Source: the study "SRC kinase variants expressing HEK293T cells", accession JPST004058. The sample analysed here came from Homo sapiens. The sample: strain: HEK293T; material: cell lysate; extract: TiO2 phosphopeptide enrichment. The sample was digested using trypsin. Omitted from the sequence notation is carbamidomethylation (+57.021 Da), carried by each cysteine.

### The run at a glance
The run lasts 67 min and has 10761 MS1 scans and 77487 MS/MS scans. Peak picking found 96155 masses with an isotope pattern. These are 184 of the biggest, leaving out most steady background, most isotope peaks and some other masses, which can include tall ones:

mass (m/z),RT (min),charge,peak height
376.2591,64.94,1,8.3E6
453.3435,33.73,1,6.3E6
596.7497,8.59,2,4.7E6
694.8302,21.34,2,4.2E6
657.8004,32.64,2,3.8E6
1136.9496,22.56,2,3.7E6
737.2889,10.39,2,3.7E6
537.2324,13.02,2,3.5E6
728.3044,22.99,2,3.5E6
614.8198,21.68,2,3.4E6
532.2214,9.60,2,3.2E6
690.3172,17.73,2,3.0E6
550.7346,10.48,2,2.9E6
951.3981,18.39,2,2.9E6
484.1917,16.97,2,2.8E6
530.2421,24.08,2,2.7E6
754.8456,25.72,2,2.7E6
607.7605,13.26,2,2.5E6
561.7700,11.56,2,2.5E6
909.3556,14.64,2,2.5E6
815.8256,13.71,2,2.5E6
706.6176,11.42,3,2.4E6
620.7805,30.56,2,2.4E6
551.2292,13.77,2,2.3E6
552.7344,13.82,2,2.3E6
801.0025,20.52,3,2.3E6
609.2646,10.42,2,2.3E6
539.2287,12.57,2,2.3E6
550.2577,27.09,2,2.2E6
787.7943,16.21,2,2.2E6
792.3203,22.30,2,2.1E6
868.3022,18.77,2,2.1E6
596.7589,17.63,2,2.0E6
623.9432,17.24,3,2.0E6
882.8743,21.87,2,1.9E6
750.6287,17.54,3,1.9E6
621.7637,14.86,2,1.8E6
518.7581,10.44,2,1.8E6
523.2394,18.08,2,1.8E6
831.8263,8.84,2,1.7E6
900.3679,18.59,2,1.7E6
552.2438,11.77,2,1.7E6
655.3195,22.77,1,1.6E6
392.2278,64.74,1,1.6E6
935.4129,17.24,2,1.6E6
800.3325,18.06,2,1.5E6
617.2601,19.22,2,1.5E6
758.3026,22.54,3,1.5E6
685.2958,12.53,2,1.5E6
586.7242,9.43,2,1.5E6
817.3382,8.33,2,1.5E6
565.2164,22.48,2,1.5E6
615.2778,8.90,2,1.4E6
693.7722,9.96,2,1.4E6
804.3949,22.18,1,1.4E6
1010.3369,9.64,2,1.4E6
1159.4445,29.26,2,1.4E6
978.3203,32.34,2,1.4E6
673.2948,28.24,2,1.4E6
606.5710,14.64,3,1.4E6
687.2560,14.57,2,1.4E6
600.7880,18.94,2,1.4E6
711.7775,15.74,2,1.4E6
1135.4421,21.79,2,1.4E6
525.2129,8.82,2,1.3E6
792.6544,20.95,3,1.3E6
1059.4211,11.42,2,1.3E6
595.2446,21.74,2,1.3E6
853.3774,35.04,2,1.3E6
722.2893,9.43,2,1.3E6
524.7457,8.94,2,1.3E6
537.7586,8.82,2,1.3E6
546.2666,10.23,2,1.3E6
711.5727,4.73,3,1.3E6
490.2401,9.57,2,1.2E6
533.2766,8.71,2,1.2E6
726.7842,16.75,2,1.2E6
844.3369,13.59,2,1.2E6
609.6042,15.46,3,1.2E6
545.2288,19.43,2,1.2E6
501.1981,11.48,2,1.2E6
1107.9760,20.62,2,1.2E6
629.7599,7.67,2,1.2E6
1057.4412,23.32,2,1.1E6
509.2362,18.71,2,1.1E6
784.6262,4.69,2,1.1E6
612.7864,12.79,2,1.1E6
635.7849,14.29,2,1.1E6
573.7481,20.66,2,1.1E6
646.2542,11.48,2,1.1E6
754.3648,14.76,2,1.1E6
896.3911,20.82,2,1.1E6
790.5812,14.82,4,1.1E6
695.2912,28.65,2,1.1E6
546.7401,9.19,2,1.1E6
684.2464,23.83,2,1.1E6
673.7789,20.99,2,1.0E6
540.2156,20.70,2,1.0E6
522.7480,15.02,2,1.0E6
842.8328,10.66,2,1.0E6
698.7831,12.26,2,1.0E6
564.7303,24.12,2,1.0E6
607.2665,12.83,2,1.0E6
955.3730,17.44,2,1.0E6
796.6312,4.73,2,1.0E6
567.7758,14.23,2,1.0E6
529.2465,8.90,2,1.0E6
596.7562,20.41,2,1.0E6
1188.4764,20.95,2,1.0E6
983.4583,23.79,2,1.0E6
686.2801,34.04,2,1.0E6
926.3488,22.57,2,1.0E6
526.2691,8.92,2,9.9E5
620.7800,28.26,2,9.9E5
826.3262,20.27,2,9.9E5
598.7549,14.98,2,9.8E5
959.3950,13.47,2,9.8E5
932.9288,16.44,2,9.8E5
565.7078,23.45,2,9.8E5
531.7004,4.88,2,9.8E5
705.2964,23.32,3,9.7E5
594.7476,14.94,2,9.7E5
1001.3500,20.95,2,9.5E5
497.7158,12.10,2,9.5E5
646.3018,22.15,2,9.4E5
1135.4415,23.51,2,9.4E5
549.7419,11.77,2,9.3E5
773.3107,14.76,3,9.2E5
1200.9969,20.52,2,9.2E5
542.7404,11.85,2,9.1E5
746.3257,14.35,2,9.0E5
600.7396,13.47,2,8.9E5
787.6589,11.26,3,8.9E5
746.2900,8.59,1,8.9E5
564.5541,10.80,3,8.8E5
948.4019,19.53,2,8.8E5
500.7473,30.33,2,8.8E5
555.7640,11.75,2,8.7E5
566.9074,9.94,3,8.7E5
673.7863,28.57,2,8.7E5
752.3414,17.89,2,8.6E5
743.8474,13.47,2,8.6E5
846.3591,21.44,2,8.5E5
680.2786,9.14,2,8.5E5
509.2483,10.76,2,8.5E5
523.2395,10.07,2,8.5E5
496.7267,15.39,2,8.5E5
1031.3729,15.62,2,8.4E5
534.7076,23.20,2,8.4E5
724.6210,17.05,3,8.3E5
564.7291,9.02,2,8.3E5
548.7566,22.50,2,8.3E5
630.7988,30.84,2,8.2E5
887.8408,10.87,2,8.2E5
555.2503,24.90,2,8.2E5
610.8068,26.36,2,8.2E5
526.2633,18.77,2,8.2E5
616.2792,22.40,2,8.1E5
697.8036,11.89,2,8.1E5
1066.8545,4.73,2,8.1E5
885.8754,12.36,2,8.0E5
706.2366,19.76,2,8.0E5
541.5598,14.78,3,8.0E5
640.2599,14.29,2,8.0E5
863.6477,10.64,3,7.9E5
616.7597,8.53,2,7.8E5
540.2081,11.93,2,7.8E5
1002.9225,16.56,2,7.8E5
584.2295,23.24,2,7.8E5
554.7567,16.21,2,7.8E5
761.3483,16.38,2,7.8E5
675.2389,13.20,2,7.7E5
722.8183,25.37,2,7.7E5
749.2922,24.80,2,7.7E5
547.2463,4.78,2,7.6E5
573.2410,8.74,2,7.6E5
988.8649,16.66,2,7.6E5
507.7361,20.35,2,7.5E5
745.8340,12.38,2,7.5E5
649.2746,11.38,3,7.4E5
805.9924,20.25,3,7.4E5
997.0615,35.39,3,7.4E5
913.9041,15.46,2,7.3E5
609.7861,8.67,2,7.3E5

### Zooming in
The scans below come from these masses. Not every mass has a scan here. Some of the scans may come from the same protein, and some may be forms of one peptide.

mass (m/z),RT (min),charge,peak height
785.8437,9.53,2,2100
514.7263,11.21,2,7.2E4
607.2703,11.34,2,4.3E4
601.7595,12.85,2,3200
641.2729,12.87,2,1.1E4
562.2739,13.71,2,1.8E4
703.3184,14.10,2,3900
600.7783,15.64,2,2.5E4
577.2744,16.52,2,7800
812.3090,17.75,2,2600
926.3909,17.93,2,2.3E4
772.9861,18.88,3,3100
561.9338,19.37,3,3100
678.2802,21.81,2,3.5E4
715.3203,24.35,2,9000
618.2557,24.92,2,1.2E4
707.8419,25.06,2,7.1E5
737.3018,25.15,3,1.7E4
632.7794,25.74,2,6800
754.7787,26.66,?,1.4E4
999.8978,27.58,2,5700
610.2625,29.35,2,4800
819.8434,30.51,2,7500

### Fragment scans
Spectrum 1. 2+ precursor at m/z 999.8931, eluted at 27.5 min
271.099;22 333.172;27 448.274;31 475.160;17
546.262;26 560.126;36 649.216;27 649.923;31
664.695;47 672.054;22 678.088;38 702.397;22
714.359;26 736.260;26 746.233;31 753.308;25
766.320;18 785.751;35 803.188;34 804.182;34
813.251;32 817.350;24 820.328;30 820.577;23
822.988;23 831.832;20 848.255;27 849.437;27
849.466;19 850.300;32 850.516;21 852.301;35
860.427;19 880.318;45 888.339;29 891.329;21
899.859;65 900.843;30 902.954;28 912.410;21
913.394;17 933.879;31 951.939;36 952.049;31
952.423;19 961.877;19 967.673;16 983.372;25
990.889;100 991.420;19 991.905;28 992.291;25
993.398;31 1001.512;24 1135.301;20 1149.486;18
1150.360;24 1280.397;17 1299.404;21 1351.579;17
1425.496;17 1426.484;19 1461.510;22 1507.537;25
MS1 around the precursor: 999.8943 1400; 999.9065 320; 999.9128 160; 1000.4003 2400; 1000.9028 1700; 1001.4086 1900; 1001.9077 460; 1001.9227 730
Labelled peaks: 333.172 (y3), 849.437 (y7), 1149.486 (y9), 820.328 (y13^2), 649.216 (b6), 850.300 (b8), 1150.360 (b10), 1425.496 (b12), 933.879 (y16-H2O^2), 271.099 (b3-H2O), 746.233 (b7-NH3), 1280.397 (b11-NH3), 990.889 (precursor-H2O^2), 475.160 (int(ACEN))
Proposed peptide: NSSACENSGY[Phospho]FQQLEGK (90%)

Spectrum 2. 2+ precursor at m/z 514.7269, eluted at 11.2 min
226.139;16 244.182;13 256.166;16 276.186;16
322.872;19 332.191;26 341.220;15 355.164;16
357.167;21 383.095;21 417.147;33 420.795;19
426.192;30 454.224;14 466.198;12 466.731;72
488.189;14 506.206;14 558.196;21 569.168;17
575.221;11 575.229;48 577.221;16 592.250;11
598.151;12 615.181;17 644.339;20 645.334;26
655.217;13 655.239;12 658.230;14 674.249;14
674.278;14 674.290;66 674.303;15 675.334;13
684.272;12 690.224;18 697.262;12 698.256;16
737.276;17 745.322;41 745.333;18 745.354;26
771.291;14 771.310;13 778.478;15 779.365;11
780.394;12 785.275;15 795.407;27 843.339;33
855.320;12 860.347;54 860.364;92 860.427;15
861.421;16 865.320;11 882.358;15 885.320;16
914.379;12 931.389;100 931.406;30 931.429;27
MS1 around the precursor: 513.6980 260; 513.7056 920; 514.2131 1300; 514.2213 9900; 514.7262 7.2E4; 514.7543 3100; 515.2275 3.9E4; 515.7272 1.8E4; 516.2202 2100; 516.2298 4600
Labelled peaks: 332.191 (y3), 575.221 (y4), 674.290 (y5), 745.333 (y6), 860.347 (y7), 931.389 (y8), 466.198 (y8^2), 355.164 (b4), 454.224 (b5), 697.262 (b6), 558.196 (y4-NH3), 843.339 (y7-NH3), 914.379 (y8-NH3), 865.320 (b8-NH3), 506.206 (precursor-NH3^2)
Proposed peptide: PADAVY[Phospho]GQK (99%)

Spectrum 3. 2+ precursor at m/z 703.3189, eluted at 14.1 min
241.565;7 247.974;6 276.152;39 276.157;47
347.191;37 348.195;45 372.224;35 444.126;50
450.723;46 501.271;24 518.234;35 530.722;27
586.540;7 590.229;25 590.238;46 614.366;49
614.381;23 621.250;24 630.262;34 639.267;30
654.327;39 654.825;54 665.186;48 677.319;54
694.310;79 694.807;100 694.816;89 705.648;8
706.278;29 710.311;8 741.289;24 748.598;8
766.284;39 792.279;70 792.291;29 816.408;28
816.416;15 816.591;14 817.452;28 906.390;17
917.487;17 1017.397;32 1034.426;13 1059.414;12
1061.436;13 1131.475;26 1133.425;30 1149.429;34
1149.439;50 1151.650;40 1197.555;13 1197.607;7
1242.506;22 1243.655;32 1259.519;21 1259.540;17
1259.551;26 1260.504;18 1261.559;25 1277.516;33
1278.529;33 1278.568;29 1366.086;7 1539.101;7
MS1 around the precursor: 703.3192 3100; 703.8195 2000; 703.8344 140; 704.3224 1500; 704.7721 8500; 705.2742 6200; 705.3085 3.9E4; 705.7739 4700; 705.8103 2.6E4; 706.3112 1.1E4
Labelled peaks: 276.157 (y2), 347.191 (y3), 590.229 (y4), 792.279 (y6), 1149.439 (y9), 1277.516 (y10), 639.267 (y10^2), 372.224 (b3), 501.271 (b4), 816.408 (b7), 1259.519 (b10), 630.262 (b10^2), 1260.504 (y10-NH3), 1242.506 (b10-NH3), 621.250 (b10-H2O^2), 654.327 (precursor-H3PO4^2), 694.310 (precursor-H2O^2), 694.807 (precursor-NH3^2), 654.825 (precursor-H3PO4^2 isotope), 694.816 (precursor-H2O^2 isotope), 1278.529 (y10 isotope)
Proposed peptide: KKDELSDY[Phospho]AEK (99%)

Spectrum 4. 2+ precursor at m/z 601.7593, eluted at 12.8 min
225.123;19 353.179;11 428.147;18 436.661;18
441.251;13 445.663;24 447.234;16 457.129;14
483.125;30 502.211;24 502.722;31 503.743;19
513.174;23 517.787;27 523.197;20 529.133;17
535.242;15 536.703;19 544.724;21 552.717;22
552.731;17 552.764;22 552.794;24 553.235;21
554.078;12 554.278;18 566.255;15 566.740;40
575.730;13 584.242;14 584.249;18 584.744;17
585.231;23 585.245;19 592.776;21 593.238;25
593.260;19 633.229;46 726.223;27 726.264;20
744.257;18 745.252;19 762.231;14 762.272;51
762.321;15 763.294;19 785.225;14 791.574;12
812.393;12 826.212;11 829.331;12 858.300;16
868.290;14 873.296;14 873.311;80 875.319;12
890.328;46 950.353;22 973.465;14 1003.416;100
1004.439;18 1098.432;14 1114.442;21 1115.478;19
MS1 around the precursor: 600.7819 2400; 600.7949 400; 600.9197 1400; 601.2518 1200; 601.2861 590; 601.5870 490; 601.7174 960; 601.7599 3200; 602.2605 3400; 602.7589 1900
Labelled peaks: 633.229 (y4), 762.272 (y5), 890.328 (y6), 1003.416 (y7), 502.211 (y7^2), 441.251 (b4), 744.257 (y5-H2O), 745.252 (y5-NH3), 873.296 (y6-NH3), 436.661 (y6-H2O^2), 1114.442 (y8-NH3)
Proposed peptide: AQLQEY[Phospho]QDK (99%)

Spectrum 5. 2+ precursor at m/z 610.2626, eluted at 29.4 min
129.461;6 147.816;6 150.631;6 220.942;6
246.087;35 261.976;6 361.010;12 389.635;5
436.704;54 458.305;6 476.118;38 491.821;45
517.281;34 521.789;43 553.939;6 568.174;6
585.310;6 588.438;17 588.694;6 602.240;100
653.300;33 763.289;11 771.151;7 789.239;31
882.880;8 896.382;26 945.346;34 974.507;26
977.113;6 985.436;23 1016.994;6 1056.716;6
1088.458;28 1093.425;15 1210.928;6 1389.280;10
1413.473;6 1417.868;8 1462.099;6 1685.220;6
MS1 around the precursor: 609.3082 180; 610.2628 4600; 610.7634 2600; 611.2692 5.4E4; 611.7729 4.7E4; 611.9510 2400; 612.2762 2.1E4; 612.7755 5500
Labelled peaks: 517.281 (y4), 1088.458 (y8), 246.087 (b2)
Proposed peptide: MNITY[Phospho]DNLR (75%); alternatively MNIT[Phospho]YDNLR (15%)
The site of the modification is ambiguous.

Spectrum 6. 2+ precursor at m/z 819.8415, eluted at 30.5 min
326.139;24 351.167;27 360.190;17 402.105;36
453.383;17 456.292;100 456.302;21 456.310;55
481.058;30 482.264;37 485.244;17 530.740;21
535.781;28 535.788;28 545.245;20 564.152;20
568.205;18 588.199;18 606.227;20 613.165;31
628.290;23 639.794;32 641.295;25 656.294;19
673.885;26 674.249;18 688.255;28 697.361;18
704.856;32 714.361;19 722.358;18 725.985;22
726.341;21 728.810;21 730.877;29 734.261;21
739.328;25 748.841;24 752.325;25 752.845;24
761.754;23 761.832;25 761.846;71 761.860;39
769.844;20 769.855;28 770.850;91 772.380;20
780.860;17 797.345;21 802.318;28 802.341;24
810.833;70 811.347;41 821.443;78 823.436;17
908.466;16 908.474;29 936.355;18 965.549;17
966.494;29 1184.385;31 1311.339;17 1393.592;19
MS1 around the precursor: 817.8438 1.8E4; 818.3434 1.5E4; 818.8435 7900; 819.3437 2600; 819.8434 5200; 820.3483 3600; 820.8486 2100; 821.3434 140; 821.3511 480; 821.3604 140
Labelled peaks: 456.292 (y4), 821.443 (y7), 908.474 (y8), 628.290 (y11-H2O^2), 770.850 (precursor-H3PO4^2), 810.833 (precursor-H2O^2)
Proposed peptide: S[Phospho]PTS[Phospho]PTSPHMPALR (25%); alternatively S[Phospho]PT[Phospho]SPTSPHMPALR (15%); alternatively S[Phospho]PTSPT[Phospho]SPHMPALR (10%)
The site of the modification is ambiguous.

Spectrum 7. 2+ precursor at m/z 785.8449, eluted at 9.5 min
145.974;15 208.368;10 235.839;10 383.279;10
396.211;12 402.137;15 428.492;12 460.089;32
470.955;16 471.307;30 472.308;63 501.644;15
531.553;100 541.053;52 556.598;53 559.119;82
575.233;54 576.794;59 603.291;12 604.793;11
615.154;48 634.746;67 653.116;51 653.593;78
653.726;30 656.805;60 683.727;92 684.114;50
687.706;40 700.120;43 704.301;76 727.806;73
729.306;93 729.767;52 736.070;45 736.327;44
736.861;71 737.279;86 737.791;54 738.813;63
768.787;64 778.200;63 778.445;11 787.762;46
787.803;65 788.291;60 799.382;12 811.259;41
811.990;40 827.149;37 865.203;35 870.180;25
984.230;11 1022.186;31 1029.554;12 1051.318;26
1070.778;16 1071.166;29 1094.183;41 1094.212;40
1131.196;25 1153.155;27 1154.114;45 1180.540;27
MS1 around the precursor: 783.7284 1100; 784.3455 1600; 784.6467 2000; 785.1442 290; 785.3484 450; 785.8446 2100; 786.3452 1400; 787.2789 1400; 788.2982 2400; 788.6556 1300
Labelled peaks: 471.307 (y4), 1180.540 (y11), 575.233 (b6), 811.259 (b8-H2O), 736.861 (precursor-H3PO4^2)
Proposed peptide: SSESPSSS[Phospho]PSSPARK (20%); alternatively SSESPSSSPSS[Phospho]PARK (10%); alternatively SSESPSS[Phospho]SPSSPARK (5%); alternatively SSESPS[Phospho]SSPSSPARK (5%)
The site of the modification is ambiguous.

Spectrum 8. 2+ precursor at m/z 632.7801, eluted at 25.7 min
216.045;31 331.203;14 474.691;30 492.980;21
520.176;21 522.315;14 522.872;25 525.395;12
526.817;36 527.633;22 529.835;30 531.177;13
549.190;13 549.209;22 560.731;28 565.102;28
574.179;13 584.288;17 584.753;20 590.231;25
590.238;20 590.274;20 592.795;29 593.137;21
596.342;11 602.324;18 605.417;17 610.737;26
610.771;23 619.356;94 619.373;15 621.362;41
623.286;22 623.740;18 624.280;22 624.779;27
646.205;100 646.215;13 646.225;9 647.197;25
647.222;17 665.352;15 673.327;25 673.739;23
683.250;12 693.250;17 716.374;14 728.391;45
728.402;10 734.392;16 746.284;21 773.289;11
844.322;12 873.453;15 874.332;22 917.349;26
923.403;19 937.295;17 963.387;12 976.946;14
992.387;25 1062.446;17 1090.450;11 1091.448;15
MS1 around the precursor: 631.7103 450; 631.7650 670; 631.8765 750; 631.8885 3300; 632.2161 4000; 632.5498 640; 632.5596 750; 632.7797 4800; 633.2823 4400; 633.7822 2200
Labelled peaks: 619.356 (y5), 734.392 (y6), 531.177 (b3), 646.205 (b4), 844.322 (b6), 1090.450 (b8), 602.324 (y5-NH3), 716.374 (y6-H2O), 873.453 (y7-NH3), 216.045 (a1), 1062.446 (a8), 1091.448 (b8 isotope)
Proposed peptide: Y[Phospho]MRDPTFVR (98%)

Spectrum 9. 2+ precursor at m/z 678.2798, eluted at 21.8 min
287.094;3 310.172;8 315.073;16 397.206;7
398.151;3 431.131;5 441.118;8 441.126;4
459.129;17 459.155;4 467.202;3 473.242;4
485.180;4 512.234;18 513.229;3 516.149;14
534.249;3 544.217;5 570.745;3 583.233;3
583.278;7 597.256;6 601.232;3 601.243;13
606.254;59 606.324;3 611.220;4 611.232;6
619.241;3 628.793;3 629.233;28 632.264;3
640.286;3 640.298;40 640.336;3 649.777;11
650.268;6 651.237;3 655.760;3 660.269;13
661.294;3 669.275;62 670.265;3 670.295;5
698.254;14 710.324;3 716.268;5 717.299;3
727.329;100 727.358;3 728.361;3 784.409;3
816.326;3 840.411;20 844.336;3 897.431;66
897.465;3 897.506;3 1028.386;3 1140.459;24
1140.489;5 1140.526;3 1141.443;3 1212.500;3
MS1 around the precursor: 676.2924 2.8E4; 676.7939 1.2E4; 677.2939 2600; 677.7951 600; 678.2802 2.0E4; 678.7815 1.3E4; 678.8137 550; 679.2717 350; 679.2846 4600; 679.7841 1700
Labelled peaks: 310.172 (y2), 397.206 (y3), 512.234 (y4), 583.278 (y5), 640.298 (y6), 727.329 (y7), 840.411 (y8), 897.431 (y9), 1140.459 (y10), 570.745 (y10^2), 606.254 (y11^2), 649.777 (y12^2), 459.129 (b4), 516.149 (b5), 629.233 (b6), 716.268 (b7), 844.336 (b9), 597.256 (y11-H2O^2), 441.118 (b4-H2O), 611.220 (b6-H2O), 698.254 (b7-H2O), 1028.386 (b11-H2O), 431.131 (a4), 601.243 (a6), 816.326 (a9), 669.275 (precursor-H2O^2), 315.073 (int(AY[Phospho])), 485.180 (int(AY[Phospho]GL))
Proposed peptide: GSAY[Phospho]GLSGADSYK (99%)

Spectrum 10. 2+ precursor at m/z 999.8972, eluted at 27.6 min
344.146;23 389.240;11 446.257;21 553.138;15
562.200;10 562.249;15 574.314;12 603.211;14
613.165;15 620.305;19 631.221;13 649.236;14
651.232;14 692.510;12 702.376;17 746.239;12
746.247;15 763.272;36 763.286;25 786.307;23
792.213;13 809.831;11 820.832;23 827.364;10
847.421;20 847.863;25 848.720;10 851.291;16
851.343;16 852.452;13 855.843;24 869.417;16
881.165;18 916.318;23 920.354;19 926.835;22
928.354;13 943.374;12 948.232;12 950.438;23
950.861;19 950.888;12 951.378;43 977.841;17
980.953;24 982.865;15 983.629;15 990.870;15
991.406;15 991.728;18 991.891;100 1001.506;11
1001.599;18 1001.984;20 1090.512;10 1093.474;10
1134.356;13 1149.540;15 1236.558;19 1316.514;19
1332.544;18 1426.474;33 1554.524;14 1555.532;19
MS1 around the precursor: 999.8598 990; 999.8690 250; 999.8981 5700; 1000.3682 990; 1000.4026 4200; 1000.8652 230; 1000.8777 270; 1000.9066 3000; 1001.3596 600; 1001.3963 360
Labelled peaks: 446.257 (y4), 574.314 (y5), 702.376 (y6), 855.843 (y14^2), 649.236 (b6), 763.272 (b7), 1332.544 (y11-H2O), 631.221 (b6-H2O), 746.239 (b7-NH3)
Proposed peptide: NSSACENS[Phospho]GYFQQLEGK (75%); alternatively NSSACENSGY[Phospho]FQQLEGK (10%)
The site of the modification is ambiguous.

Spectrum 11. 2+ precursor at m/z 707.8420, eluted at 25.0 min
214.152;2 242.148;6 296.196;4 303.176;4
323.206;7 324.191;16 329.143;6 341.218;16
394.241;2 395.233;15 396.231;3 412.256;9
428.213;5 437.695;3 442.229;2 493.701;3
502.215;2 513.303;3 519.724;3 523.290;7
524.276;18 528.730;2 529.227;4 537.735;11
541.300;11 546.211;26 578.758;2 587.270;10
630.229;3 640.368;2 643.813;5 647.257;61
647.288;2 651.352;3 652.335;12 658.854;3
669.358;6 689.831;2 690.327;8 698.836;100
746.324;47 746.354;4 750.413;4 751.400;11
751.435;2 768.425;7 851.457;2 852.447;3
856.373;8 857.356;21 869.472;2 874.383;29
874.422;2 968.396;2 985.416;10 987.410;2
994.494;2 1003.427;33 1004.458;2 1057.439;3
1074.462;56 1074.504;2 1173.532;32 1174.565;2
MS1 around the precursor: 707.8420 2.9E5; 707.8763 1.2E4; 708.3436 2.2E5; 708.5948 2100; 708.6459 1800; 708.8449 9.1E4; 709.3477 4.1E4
Labelled peaks: 303.176 (y2), 546.211 (y3), 647.257 (y4), 746.324 (y5), 874.383 (y6), 437.695 (y6^2), 1003.427 (y7), 502.215 (y7^2), 1074.462 (y8), 537.735 (y8^2), 1173.532 (y9), 587.270 (y9^2), 643.813 (y10^2), 242.148 (b2), 341.218 (b3), 412.256 (b4), 541.300 (b5), 669.358 (b6), 768.425 (b7), 869.472 (b8), 630.229 (y4-NH3), 856.373 (y6-H2O), 857.356 (y6-NH3), 985.416 (y7-H2O), 493.701 (y7-NH3^2), 1057.439 (y8-NH3), 528.730 (y8-H2O^2), 529.227 (y8-NH3^2), 578.758 (y9-NH3^2), 323.206 (b3-H2O), 324.191 (b3-NH3), 394.241 (b4-H2O), 395.233 (b4-NH3), 523.290 (b5-H2O), 524.276 (b5-NH3), 651.352 (b6-H2O), 652.335 (b6-NH3), 750.413 (b7-H2O), 751.400 (b7-NH3), 851.457 (b8-H2O), 852.447 (b8-NH3), 513.303 (a5), 658.854 (precursor-H3PO4^2), 698.836 (precursor-H2O^2), 428.213 (int(VAEQ))
Proposed peptide: QLVAEQVTY[Phospho]QR (99%)

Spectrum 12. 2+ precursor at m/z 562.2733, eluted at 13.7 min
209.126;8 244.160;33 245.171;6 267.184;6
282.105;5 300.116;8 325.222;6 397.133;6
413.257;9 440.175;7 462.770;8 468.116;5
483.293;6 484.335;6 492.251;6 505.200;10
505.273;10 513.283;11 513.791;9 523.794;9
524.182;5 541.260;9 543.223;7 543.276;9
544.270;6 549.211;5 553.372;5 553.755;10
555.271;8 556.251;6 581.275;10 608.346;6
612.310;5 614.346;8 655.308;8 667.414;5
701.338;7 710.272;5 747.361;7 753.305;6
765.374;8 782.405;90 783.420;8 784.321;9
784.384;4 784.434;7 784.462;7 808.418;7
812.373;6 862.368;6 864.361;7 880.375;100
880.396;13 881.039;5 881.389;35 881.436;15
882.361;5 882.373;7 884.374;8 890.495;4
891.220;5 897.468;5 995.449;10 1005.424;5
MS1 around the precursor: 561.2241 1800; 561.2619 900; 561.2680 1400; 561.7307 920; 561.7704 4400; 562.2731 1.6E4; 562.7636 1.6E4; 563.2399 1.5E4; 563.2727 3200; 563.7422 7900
Labelled peaks: 543.276 (y5), 710.272 (y6), 882.361 (y8), 995.449 (y9), 581.275 (b5), 880.375 (b8), 612.310 (y6-H3PO4), 784.384 (y8-H3PO4), 864.361 (y8-H2O), 897.468 (y9-H3PO4), 325.222 (b3-H2O), 483.293 (b5-H3PO4), 782.405 (b8-H3PO4), 862.368 (b8-H2O), 513.283 (precursor-H3PO4^2), 553.755 (precursor-NH3^2), 300.116 (int(PSD))
Proposed peptide: KLTAS[Phospho]PSDPK (90%); alternatively KLT[Phospho]ASPSDPK (10%)
The site of the modification is ambiguous.

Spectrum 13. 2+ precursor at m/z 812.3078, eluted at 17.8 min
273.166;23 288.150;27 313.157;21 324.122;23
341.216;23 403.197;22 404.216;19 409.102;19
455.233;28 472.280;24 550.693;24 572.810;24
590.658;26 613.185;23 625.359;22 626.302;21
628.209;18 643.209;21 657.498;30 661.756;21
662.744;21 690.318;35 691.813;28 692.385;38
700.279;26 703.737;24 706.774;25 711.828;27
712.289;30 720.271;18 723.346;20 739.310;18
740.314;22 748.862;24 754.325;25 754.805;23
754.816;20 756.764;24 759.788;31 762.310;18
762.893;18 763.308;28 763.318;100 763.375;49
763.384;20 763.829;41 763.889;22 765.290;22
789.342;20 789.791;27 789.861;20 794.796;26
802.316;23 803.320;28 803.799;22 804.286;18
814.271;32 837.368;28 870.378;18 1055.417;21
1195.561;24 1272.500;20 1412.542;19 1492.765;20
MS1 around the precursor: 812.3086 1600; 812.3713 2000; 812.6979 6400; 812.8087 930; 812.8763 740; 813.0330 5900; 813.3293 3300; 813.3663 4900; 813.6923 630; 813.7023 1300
Labelled peaks: 739.310 (y6), 1055.417 (y9), 703.737 (y13-NH3^2), 1412.542 (y14-H3PO4), 706.774 (y14-H3PO4^2), 763.318 (precursor-H3PO4^2), 803.799 (precursor-NH3^2)
Proposed peptide: ISGSGS[Phospho]NSDMMENSK (25%); alternatively ISGS[Phospho]GSNSDMMENSK (25%); alternatively IS[Phospho]GSGSNSDMMENSK (10%)
The site of the modification is ambiguous.

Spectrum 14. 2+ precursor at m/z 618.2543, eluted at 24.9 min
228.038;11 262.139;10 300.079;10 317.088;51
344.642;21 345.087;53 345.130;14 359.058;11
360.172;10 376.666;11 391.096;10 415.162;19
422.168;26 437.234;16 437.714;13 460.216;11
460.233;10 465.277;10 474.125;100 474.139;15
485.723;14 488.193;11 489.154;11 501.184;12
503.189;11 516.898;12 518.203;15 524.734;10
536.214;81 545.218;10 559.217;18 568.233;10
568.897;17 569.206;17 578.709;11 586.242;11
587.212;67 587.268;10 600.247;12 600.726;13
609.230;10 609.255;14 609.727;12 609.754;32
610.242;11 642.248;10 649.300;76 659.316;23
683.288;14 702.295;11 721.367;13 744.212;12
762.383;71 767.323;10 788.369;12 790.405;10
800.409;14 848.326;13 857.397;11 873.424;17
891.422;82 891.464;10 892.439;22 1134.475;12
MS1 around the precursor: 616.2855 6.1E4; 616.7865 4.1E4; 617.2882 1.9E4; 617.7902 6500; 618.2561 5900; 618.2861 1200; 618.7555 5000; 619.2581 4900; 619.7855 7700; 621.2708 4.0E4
Labelled peaks: 262.139 (y2), 422.168 (y3), 536.214 (y4), 649.300 (y5), 762.383 (y6), 891.422 (y7), 1134.475 (y8), 345.087 (b2), 474.125 (b3), 587.212 (b4), 518.203 (y4-H2O), 873.424 (y7-H2O), 559.217 (y8-NH3^2), 569.206 (b4-H2O), 317.088 (a2), 609.255 (precursor-H2O^2), 503.189 (int(LNCD))
Proposed peptide: TY[Phospho]ELLNCDK (99%)

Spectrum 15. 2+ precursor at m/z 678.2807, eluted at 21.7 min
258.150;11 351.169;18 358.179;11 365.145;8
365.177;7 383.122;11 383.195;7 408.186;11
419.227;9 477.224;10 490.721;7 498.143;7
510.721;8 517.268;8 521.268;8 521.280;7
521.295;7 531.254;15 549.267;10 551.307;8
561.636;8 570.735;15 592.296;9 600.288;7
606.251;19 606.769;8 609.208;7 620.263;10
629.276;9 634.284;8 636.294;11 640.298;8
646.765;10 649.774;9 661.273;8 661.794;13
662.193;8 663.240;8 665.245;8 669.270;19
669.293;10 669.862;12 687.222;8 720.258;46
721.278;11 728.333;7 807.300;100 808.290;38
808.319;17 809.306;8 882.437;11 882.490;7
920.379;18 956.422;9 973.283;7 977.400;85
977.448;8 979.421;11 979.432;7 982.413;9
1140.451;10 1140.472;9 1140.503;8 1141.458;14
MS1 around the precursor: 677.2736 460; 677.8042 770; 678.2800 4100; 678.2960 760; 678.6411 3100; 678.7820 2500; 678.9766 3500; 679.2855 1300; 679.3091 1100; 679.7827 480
Same precursor as scan 9 and at about the same time. A modification may sit on another residue here, which would move the fragments between the two sites. The peaks in common include scan 9's y10, y10^2, y11^2 and y12^2.
Labelled peaks: 663.240 (y5), 720.258 (y6), 807.300 (y7), 920.379 (y8), 977.400 (y9), 1140.451 (y10), 570.735 (y10^2), 606.251 (y11^2), 649.774 (y12^2), 549.267 (b6), 636.294 (b7), 531.254 (b6-H2O), 669.270 (precursor-H2O^2), 1141.458 (y10 isotope)
Proposed peptide: GSAYGLSGADSY[Phospho]K (98%)

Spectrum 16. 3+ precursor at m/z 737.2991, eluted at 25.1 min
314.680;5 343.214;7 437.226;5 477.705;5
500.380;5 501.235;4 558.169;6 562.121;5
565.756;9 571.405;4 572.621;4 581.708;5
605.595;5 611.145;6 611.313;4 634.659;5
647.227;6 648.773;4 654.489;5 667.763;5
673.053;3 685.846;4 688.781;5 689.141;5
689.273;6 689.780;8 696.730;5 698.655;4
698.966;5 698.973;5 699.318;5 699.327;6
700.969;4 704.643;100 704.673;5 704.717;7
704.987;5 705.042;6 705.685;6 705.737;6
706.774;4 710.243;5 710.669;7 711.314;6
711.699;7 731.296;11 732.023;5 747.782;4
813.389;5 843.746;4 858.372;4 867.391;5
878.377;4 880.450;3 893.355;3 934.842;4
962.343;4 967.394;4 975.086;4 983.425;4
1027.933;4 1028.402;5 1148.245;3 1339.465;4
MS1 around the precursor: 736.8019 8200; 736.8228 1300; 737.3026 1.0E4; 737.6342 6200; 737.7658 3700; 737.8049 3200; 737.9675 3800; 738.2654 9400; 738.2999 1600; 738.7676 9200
Labelled peaks: 343.214 (y3), 314.680 (y5^2), 501.235 (y8^2), 565.756 (y9^2), 706.774 (y11^2), 893.355 (y14-H3PO4^2), 867.391 (b7-H3PO4), 704.643 (precursor-H3PO4^3), 731.296 (precursor-H2O^3)
Proposed peptide: RGLLY[Phospho]DS[Phospho]DEEDEERPAR (90%)

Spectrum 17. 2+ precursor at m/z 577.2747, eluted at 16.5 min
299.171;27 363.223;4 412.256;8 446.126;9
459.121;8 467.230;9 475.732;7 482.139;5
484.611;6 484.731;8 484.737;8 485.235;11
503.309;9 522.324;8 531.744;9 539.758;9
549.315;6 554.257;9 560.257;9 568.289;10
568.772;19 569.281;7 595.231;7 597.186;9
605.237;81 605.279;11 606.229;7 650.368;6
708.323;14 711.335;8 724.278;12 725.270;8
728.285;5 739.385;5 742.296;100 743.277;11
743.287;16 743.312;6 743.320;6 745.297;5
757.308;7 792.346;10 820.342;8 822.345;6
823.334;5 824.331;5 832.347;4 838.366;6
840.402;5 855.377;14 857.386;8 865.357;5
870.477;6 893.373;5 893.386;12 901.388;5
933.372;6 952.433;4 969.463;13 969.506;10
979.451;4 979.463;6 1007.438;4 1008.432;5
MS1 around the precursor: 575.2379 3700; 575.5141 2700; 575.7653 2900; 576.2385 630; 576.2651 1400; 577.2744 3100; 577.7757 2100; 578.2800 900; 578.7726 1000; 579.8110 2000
Labelled peaks: 605.237 (y4), 742.296 (y5), 855.377 (y6), 484.731 (y7^2), 299.171 (b3), 412.256 (b4), 549.315 (b5), 650.368 (b6), 893.386 (b7), 1007.438 (b8), 724.278 (y5-H2O), 725.270 (y5-NH3), 838.366 (y6-NH3), 475.732 (y7-H2O^2), 539.758 (y8-H2O^2), 595.231 (int(IHTY[Phospho]))
Proposed peptide: GQLIHTY[Phospho]NK (99%)

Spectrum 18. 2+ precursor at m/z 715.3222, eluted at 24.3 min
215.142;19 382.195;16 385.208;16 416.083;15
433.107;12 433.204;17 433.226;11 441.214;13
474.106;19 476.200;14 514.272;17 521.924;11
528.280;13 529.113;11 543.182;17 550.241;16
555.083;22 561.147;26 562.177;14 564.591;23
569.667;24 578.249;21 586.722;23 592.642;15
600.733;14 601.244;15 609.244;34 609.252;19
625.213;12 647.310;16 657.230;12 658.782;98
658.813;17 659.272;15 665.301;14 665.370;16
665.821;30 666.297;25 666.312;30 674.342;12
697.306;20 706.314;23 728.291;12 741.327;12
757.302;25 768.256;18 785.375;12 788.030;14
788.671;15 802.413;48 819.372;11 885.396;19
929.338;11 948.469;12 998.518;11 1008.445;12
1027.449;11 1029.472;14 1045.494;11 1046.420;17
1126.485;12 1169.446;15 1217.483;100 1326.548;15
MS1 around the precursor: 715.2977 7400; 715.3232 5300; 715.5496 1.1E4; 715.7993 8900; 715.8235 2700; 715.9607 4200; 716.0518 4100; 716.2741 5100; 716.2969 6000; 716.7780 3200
Labelled peaks: 433.204 (y3), 674.342 (y5), 802.413 (y6), 1217.483 (y9), 609.244 (y9^2), 658.782 (y10^2), 385.208 (b4), 1126.485 (b9), 528.280 (y4-H2O), 785.375 (y6-NH3), 600.733 (y9-NH3^2), 706.314 (precursor-H2O^2), 416.083 (int(GDY[Phospho]))
Proposed peptide: IVGDY[Phospho]QQLEER (99%)

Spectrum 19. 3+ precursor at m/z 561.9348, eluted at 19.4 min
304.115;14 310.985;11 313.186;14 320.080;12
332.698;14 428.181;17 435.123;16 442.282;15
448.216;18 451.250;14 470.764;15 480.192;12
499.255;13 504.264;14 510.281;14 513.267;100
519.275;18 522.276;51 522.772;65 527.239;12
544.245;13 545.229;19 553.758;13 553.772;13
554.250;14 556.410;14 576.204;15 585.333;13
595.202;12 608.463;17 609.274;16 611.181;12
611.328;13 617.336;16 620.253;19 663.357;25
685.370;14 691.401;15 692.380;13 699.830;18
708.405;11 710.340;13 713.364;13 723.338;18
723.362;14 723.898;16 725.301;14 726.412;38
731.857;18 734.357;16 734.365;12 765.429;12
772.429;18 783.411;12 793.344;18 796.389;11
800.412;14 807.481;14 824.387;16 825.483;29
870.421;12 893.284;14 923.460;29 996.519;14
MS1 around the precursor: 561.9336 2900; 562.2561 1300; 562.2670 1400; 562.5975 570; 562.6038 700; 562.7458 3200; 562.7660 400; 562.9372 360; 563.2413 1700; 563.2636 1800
Labelled peaks: 723.338 (y6), 824.387 (y7), 923.460 (y8), 734.357 (y13^2), 304.115 (b3), 313.186 (y6-H3PO4^2), 726.412 (y7-H3PO4), 825.483 (y8-H3PO4), 553.772 (y10-NH3^2), 685.370 (y13-H3PO4^2)
Proposed peptide: SESQESLVTS[Phospho]PSKPK (55%); alternatively SESQESLVTSPS[Phospho]KPK (35%)
The site of the modification is ambiguous.

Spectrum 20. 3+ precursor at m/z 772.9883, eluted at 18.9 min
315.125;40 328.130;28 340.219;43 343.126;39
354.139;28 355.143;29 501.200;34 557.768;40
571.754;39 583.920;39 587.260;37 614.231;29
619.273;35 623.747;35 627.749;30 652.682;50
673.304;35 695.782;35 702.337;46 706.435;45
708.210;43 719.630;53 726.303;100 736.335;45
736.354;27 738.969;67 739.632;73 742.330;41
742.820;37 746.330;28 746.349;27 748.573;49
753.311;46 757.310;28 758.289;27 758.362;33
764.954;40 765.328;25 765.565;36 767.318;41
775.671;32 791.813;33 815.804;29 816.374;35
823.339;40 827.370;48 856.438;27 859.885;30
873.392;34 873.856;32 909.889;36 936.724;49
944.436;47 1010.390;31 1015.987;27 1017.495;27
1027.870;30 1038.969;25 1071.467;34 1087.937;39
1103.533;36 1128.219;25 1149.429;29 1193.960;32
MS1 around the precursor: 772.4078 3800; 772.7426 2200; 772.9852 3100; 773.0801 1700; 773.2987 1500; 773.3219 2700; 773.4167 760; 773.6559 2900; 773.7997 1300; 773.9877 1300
Labelled peaks: 736.335 (y6), 1087.937 (y19^2), 315.125 (b4), 501.200 (b6), 859.885 (y15-H3PO4^2), 354.139 (b5-H2O), 742.330 (b15-H3PO4^2), 767.318 (precursor-NH3^3)
Proposed peptide: AAGDGEATTPEERES[Phospho]PTVS[Phospho]PR (35%); alternatively AAGDGEATT[Phospho]PEERESPTVS[Phospho]PR (5%); alternatively AAGDGEAT[Phospho]TPEERESPTVS[Phospho]PR (5%)
The site of the modification is ambiguous.

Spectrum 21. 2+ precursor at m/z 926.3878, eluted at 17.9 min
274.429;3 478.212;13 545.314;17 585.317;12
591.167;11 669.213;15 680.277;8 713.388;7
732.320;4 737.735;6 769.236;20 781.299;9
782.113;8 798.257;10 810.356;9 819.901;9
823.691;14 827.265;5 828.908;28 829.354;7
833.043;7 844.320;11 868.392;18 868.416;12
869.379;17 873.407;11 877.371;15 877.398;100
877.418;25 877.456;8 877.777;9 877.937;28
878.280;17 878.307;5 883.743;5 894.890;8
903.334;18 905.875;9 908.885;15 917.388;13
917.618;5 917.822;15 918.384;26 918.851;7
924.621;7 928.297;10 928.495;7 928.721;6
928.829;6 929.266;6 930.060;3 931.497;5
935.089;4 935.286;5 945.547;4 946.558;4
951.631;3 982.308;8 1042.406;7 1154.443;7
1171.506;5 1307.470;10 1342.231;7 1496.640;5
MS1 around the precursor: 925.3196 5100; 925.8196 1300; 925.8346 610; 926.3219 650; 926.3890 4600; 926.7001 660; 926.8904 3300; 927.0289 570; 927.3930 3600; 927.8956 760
Labelled peaks: 545.314 (y5), 1042.406 (y9), 810.356 (b7), 1307.470 (b11), 877.398 (precursor-H3PO4^2), 917.388 (precursor-H2O^2)
Proposed peptide: S[Phospho]SARLSQSS[Phospho]QDSSPVR (15%); alternatively SS[Phospho]ARLSQSS[Phospho]QDSSPVR (15%); alternatively S[Phospho]SARLSQS[Phospho]SQDSSPVR (10%); alternatively SS[Phospho]ARLSQS[Phospho]SQDSSPVR (10%)
The site of the modification is ambiguous.

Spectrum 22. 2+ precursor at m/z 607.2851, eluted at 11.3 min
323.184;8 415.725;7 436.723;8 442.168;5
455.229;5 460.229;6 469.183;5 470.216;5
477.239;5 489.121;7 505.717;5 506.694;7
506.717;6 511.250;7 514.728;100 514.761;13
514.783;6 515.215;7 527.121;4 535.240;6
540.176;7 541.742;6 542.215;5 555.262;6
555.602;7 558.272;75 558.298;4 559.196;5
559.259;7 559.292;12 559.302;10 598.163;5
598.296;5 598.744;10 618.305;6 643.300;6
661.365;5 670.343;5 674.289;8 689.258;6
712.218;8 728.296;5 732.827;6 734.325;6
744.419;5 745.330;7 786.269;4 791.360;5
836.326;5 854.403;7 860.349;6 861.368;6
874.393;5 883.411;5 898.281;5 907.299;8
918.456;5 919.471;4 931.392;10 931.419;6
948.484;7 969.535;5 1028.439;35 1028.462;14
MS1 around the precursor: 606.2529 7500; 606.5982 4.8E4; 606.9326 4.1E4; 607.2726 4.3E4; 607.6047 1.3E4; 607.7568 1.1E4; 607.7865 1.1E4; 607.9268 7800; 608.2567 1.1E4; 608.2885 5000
Relative to scan 2, the neutral mass is about 185.12 Da heavier. Recurring here: scan 2's y5, y6, y7 and y8.
Labelled peaks: 674.289 (y5), 745.330 (y6), 860.349 (y7), 931.392 (y8), 1028.439 (y9), 514.728 (y9^2), 728.296 (y6-NH3), 505.717 (y9-H2O^2), 558.298 (precursor-H3PO4^2)
Proposed peptide: GKPADAVY[Phospho]GQK (99%)

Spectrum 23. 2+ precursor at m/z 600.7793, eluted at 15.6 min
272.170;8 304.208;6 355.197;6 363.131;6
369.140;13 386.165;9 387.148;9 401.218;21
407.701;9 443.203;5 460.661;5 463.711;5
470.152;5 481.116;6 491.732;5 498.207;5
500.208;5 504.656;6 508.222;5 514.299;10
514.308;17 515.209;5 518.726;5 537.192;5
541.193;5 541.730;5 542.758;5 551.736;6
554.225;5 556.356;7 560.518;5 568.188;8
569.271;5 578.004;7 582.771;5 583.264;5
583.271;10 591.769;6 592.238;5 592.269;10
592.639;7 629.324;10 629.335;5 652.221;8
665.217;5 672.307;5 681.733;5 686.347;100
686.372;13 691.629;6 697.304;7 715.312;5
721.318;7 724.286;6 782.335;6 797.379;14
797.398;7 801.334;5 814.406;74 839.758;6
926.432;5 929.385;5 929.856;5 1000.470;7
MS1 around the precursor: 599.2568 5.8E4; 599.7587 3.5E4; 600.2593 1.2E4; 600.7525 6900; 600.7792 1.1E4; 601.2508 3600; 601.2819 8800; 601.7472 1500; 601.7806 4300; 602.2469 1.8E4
Labelled peaks: 272.170 (y2), 401.218 (y3), 514.299 (y4), 629.324 (y5), 686.347 (y6), 814.406 (y7), 407.701 (y7^2), 1000.470 (y9), 387.148 (b4), 515.209 (b5), 929.385 (b9), 797.379 (y7-NH3), 926.432 (y8-NH3), 463.711 (y8-NH3^2), 491.732 (y9-H2O^2), 369.140 (b4-H2O), 554.225 (b6-H2O), 782.335 (b8-H2O), 591.769 (precursor-H2O^2), 592.269 (precursor-NH3^2), 386.165 (int(AGEQ))
Proposed peptide: EAGEQGDIEPR (99%)

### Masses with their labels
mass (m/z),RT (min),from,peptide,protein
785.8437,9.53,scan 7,SSESPSSS[Phospho]PSSPARK (only a guess),"DOP1B, if the peptide is right"
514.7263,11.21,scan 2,PADAVY[Phospho]GQK,G3BP1
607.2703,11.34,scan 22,GKPADAVY[Phospho]GQK,G3BP1
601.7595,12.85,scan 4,AQLQEY[Phospho]QDK,GOLGB1
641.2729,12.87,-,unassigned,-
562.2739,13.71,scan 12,KLTAS[Phospho]PSDPK (site uncertain),ASXL2
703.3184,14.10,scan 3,KKDELSDY[Phospho]AEK,ATRX
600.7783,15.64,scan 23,EAGEQGDIEPR,G3BP1
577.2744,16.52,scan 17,GQLIHTY[Phospho]NK,NT5C3B
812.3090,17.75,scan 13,ISGSGS[Phospho]NSDMMENSK (only a guess),"ATRX, if the peptide is right"
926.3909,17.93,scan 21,S[Phospho]SARLSQSS[Phospho]QDSSPVR (only a guess),"KAT7, if the peptide is right"
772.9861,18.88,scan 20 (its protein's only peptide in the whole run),AAGDGEATTPEERES[Phospho]PTVS[Phospho]PR (only a guess),"ALPK3, if the peptide is right (rests on one peptide)"
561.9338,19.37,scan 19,SESQESLVTS[Phospho]PSKPK (site uncertain),ASXL2
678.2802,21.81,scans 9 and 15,GSAY[Phospho]GLSGADSYK,RBM5
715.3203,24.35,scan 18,IVGDY[Phospho]QQLEER,GOLGB1
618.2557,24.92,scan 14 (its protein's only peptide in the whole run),TY[Phospho]ELLNCDK,EMG1 (rests on one peptide)
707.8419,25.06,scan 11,QLVAEQVTY[Phospho]QR,MCM2
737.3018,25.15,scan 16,RGLLY[Phospho]DS[Phospho]DEEDEERPAR,MCM2
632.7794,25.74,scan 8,Y[Phospho]MRDPTFVR,DDX20
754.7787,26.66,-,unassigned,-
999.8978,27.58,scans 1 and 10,NSSACENSGY[Phospho]FQQLEGK,NT5C3B
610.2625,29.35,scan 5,MNITY[Phospho]DNLR (site uncertain),LTN1
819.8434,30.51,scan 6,S[Phospho]PTS[Phospho]PTSPHMPALR (only a guess),"SOX5, if the peptide is right"

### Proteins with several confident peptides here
- Scans 1, 10 and 17: 2 peptides of 7-methylguanosine phosphate-specific 5'-nucleotidase (NT5C3B, Q969T7). These scans cover residues 197-222 of its 300 residues.
- Scans 2, 22 and 23: 3 peptides of Ras GTPase-activating protein-binding protein 1 (G3BP1, Q13283). These scans cover residues 49-59 and 321-331 of its 466 residues.
- Scans 4 and 18: 2 peptides of Golgin subfamily B member 1 (GOLGB1, Q14789). These scans cover residues 2476-2486 and 2919-2927 of its 3259 residues.
- Scans 11 and 16: 2 peptides of DNA replication licensing factor MCM2 (MCM2, P49736). These scans cover residues 133-149 and 838-848 of its 904 residues.
- Scans 12 and 19: 2 peptides of Putative Polycomb group protein ASXL2 (ASXL2, Q76L83). These scans cover residues 391-400 and 515-529 of its 1435 residues.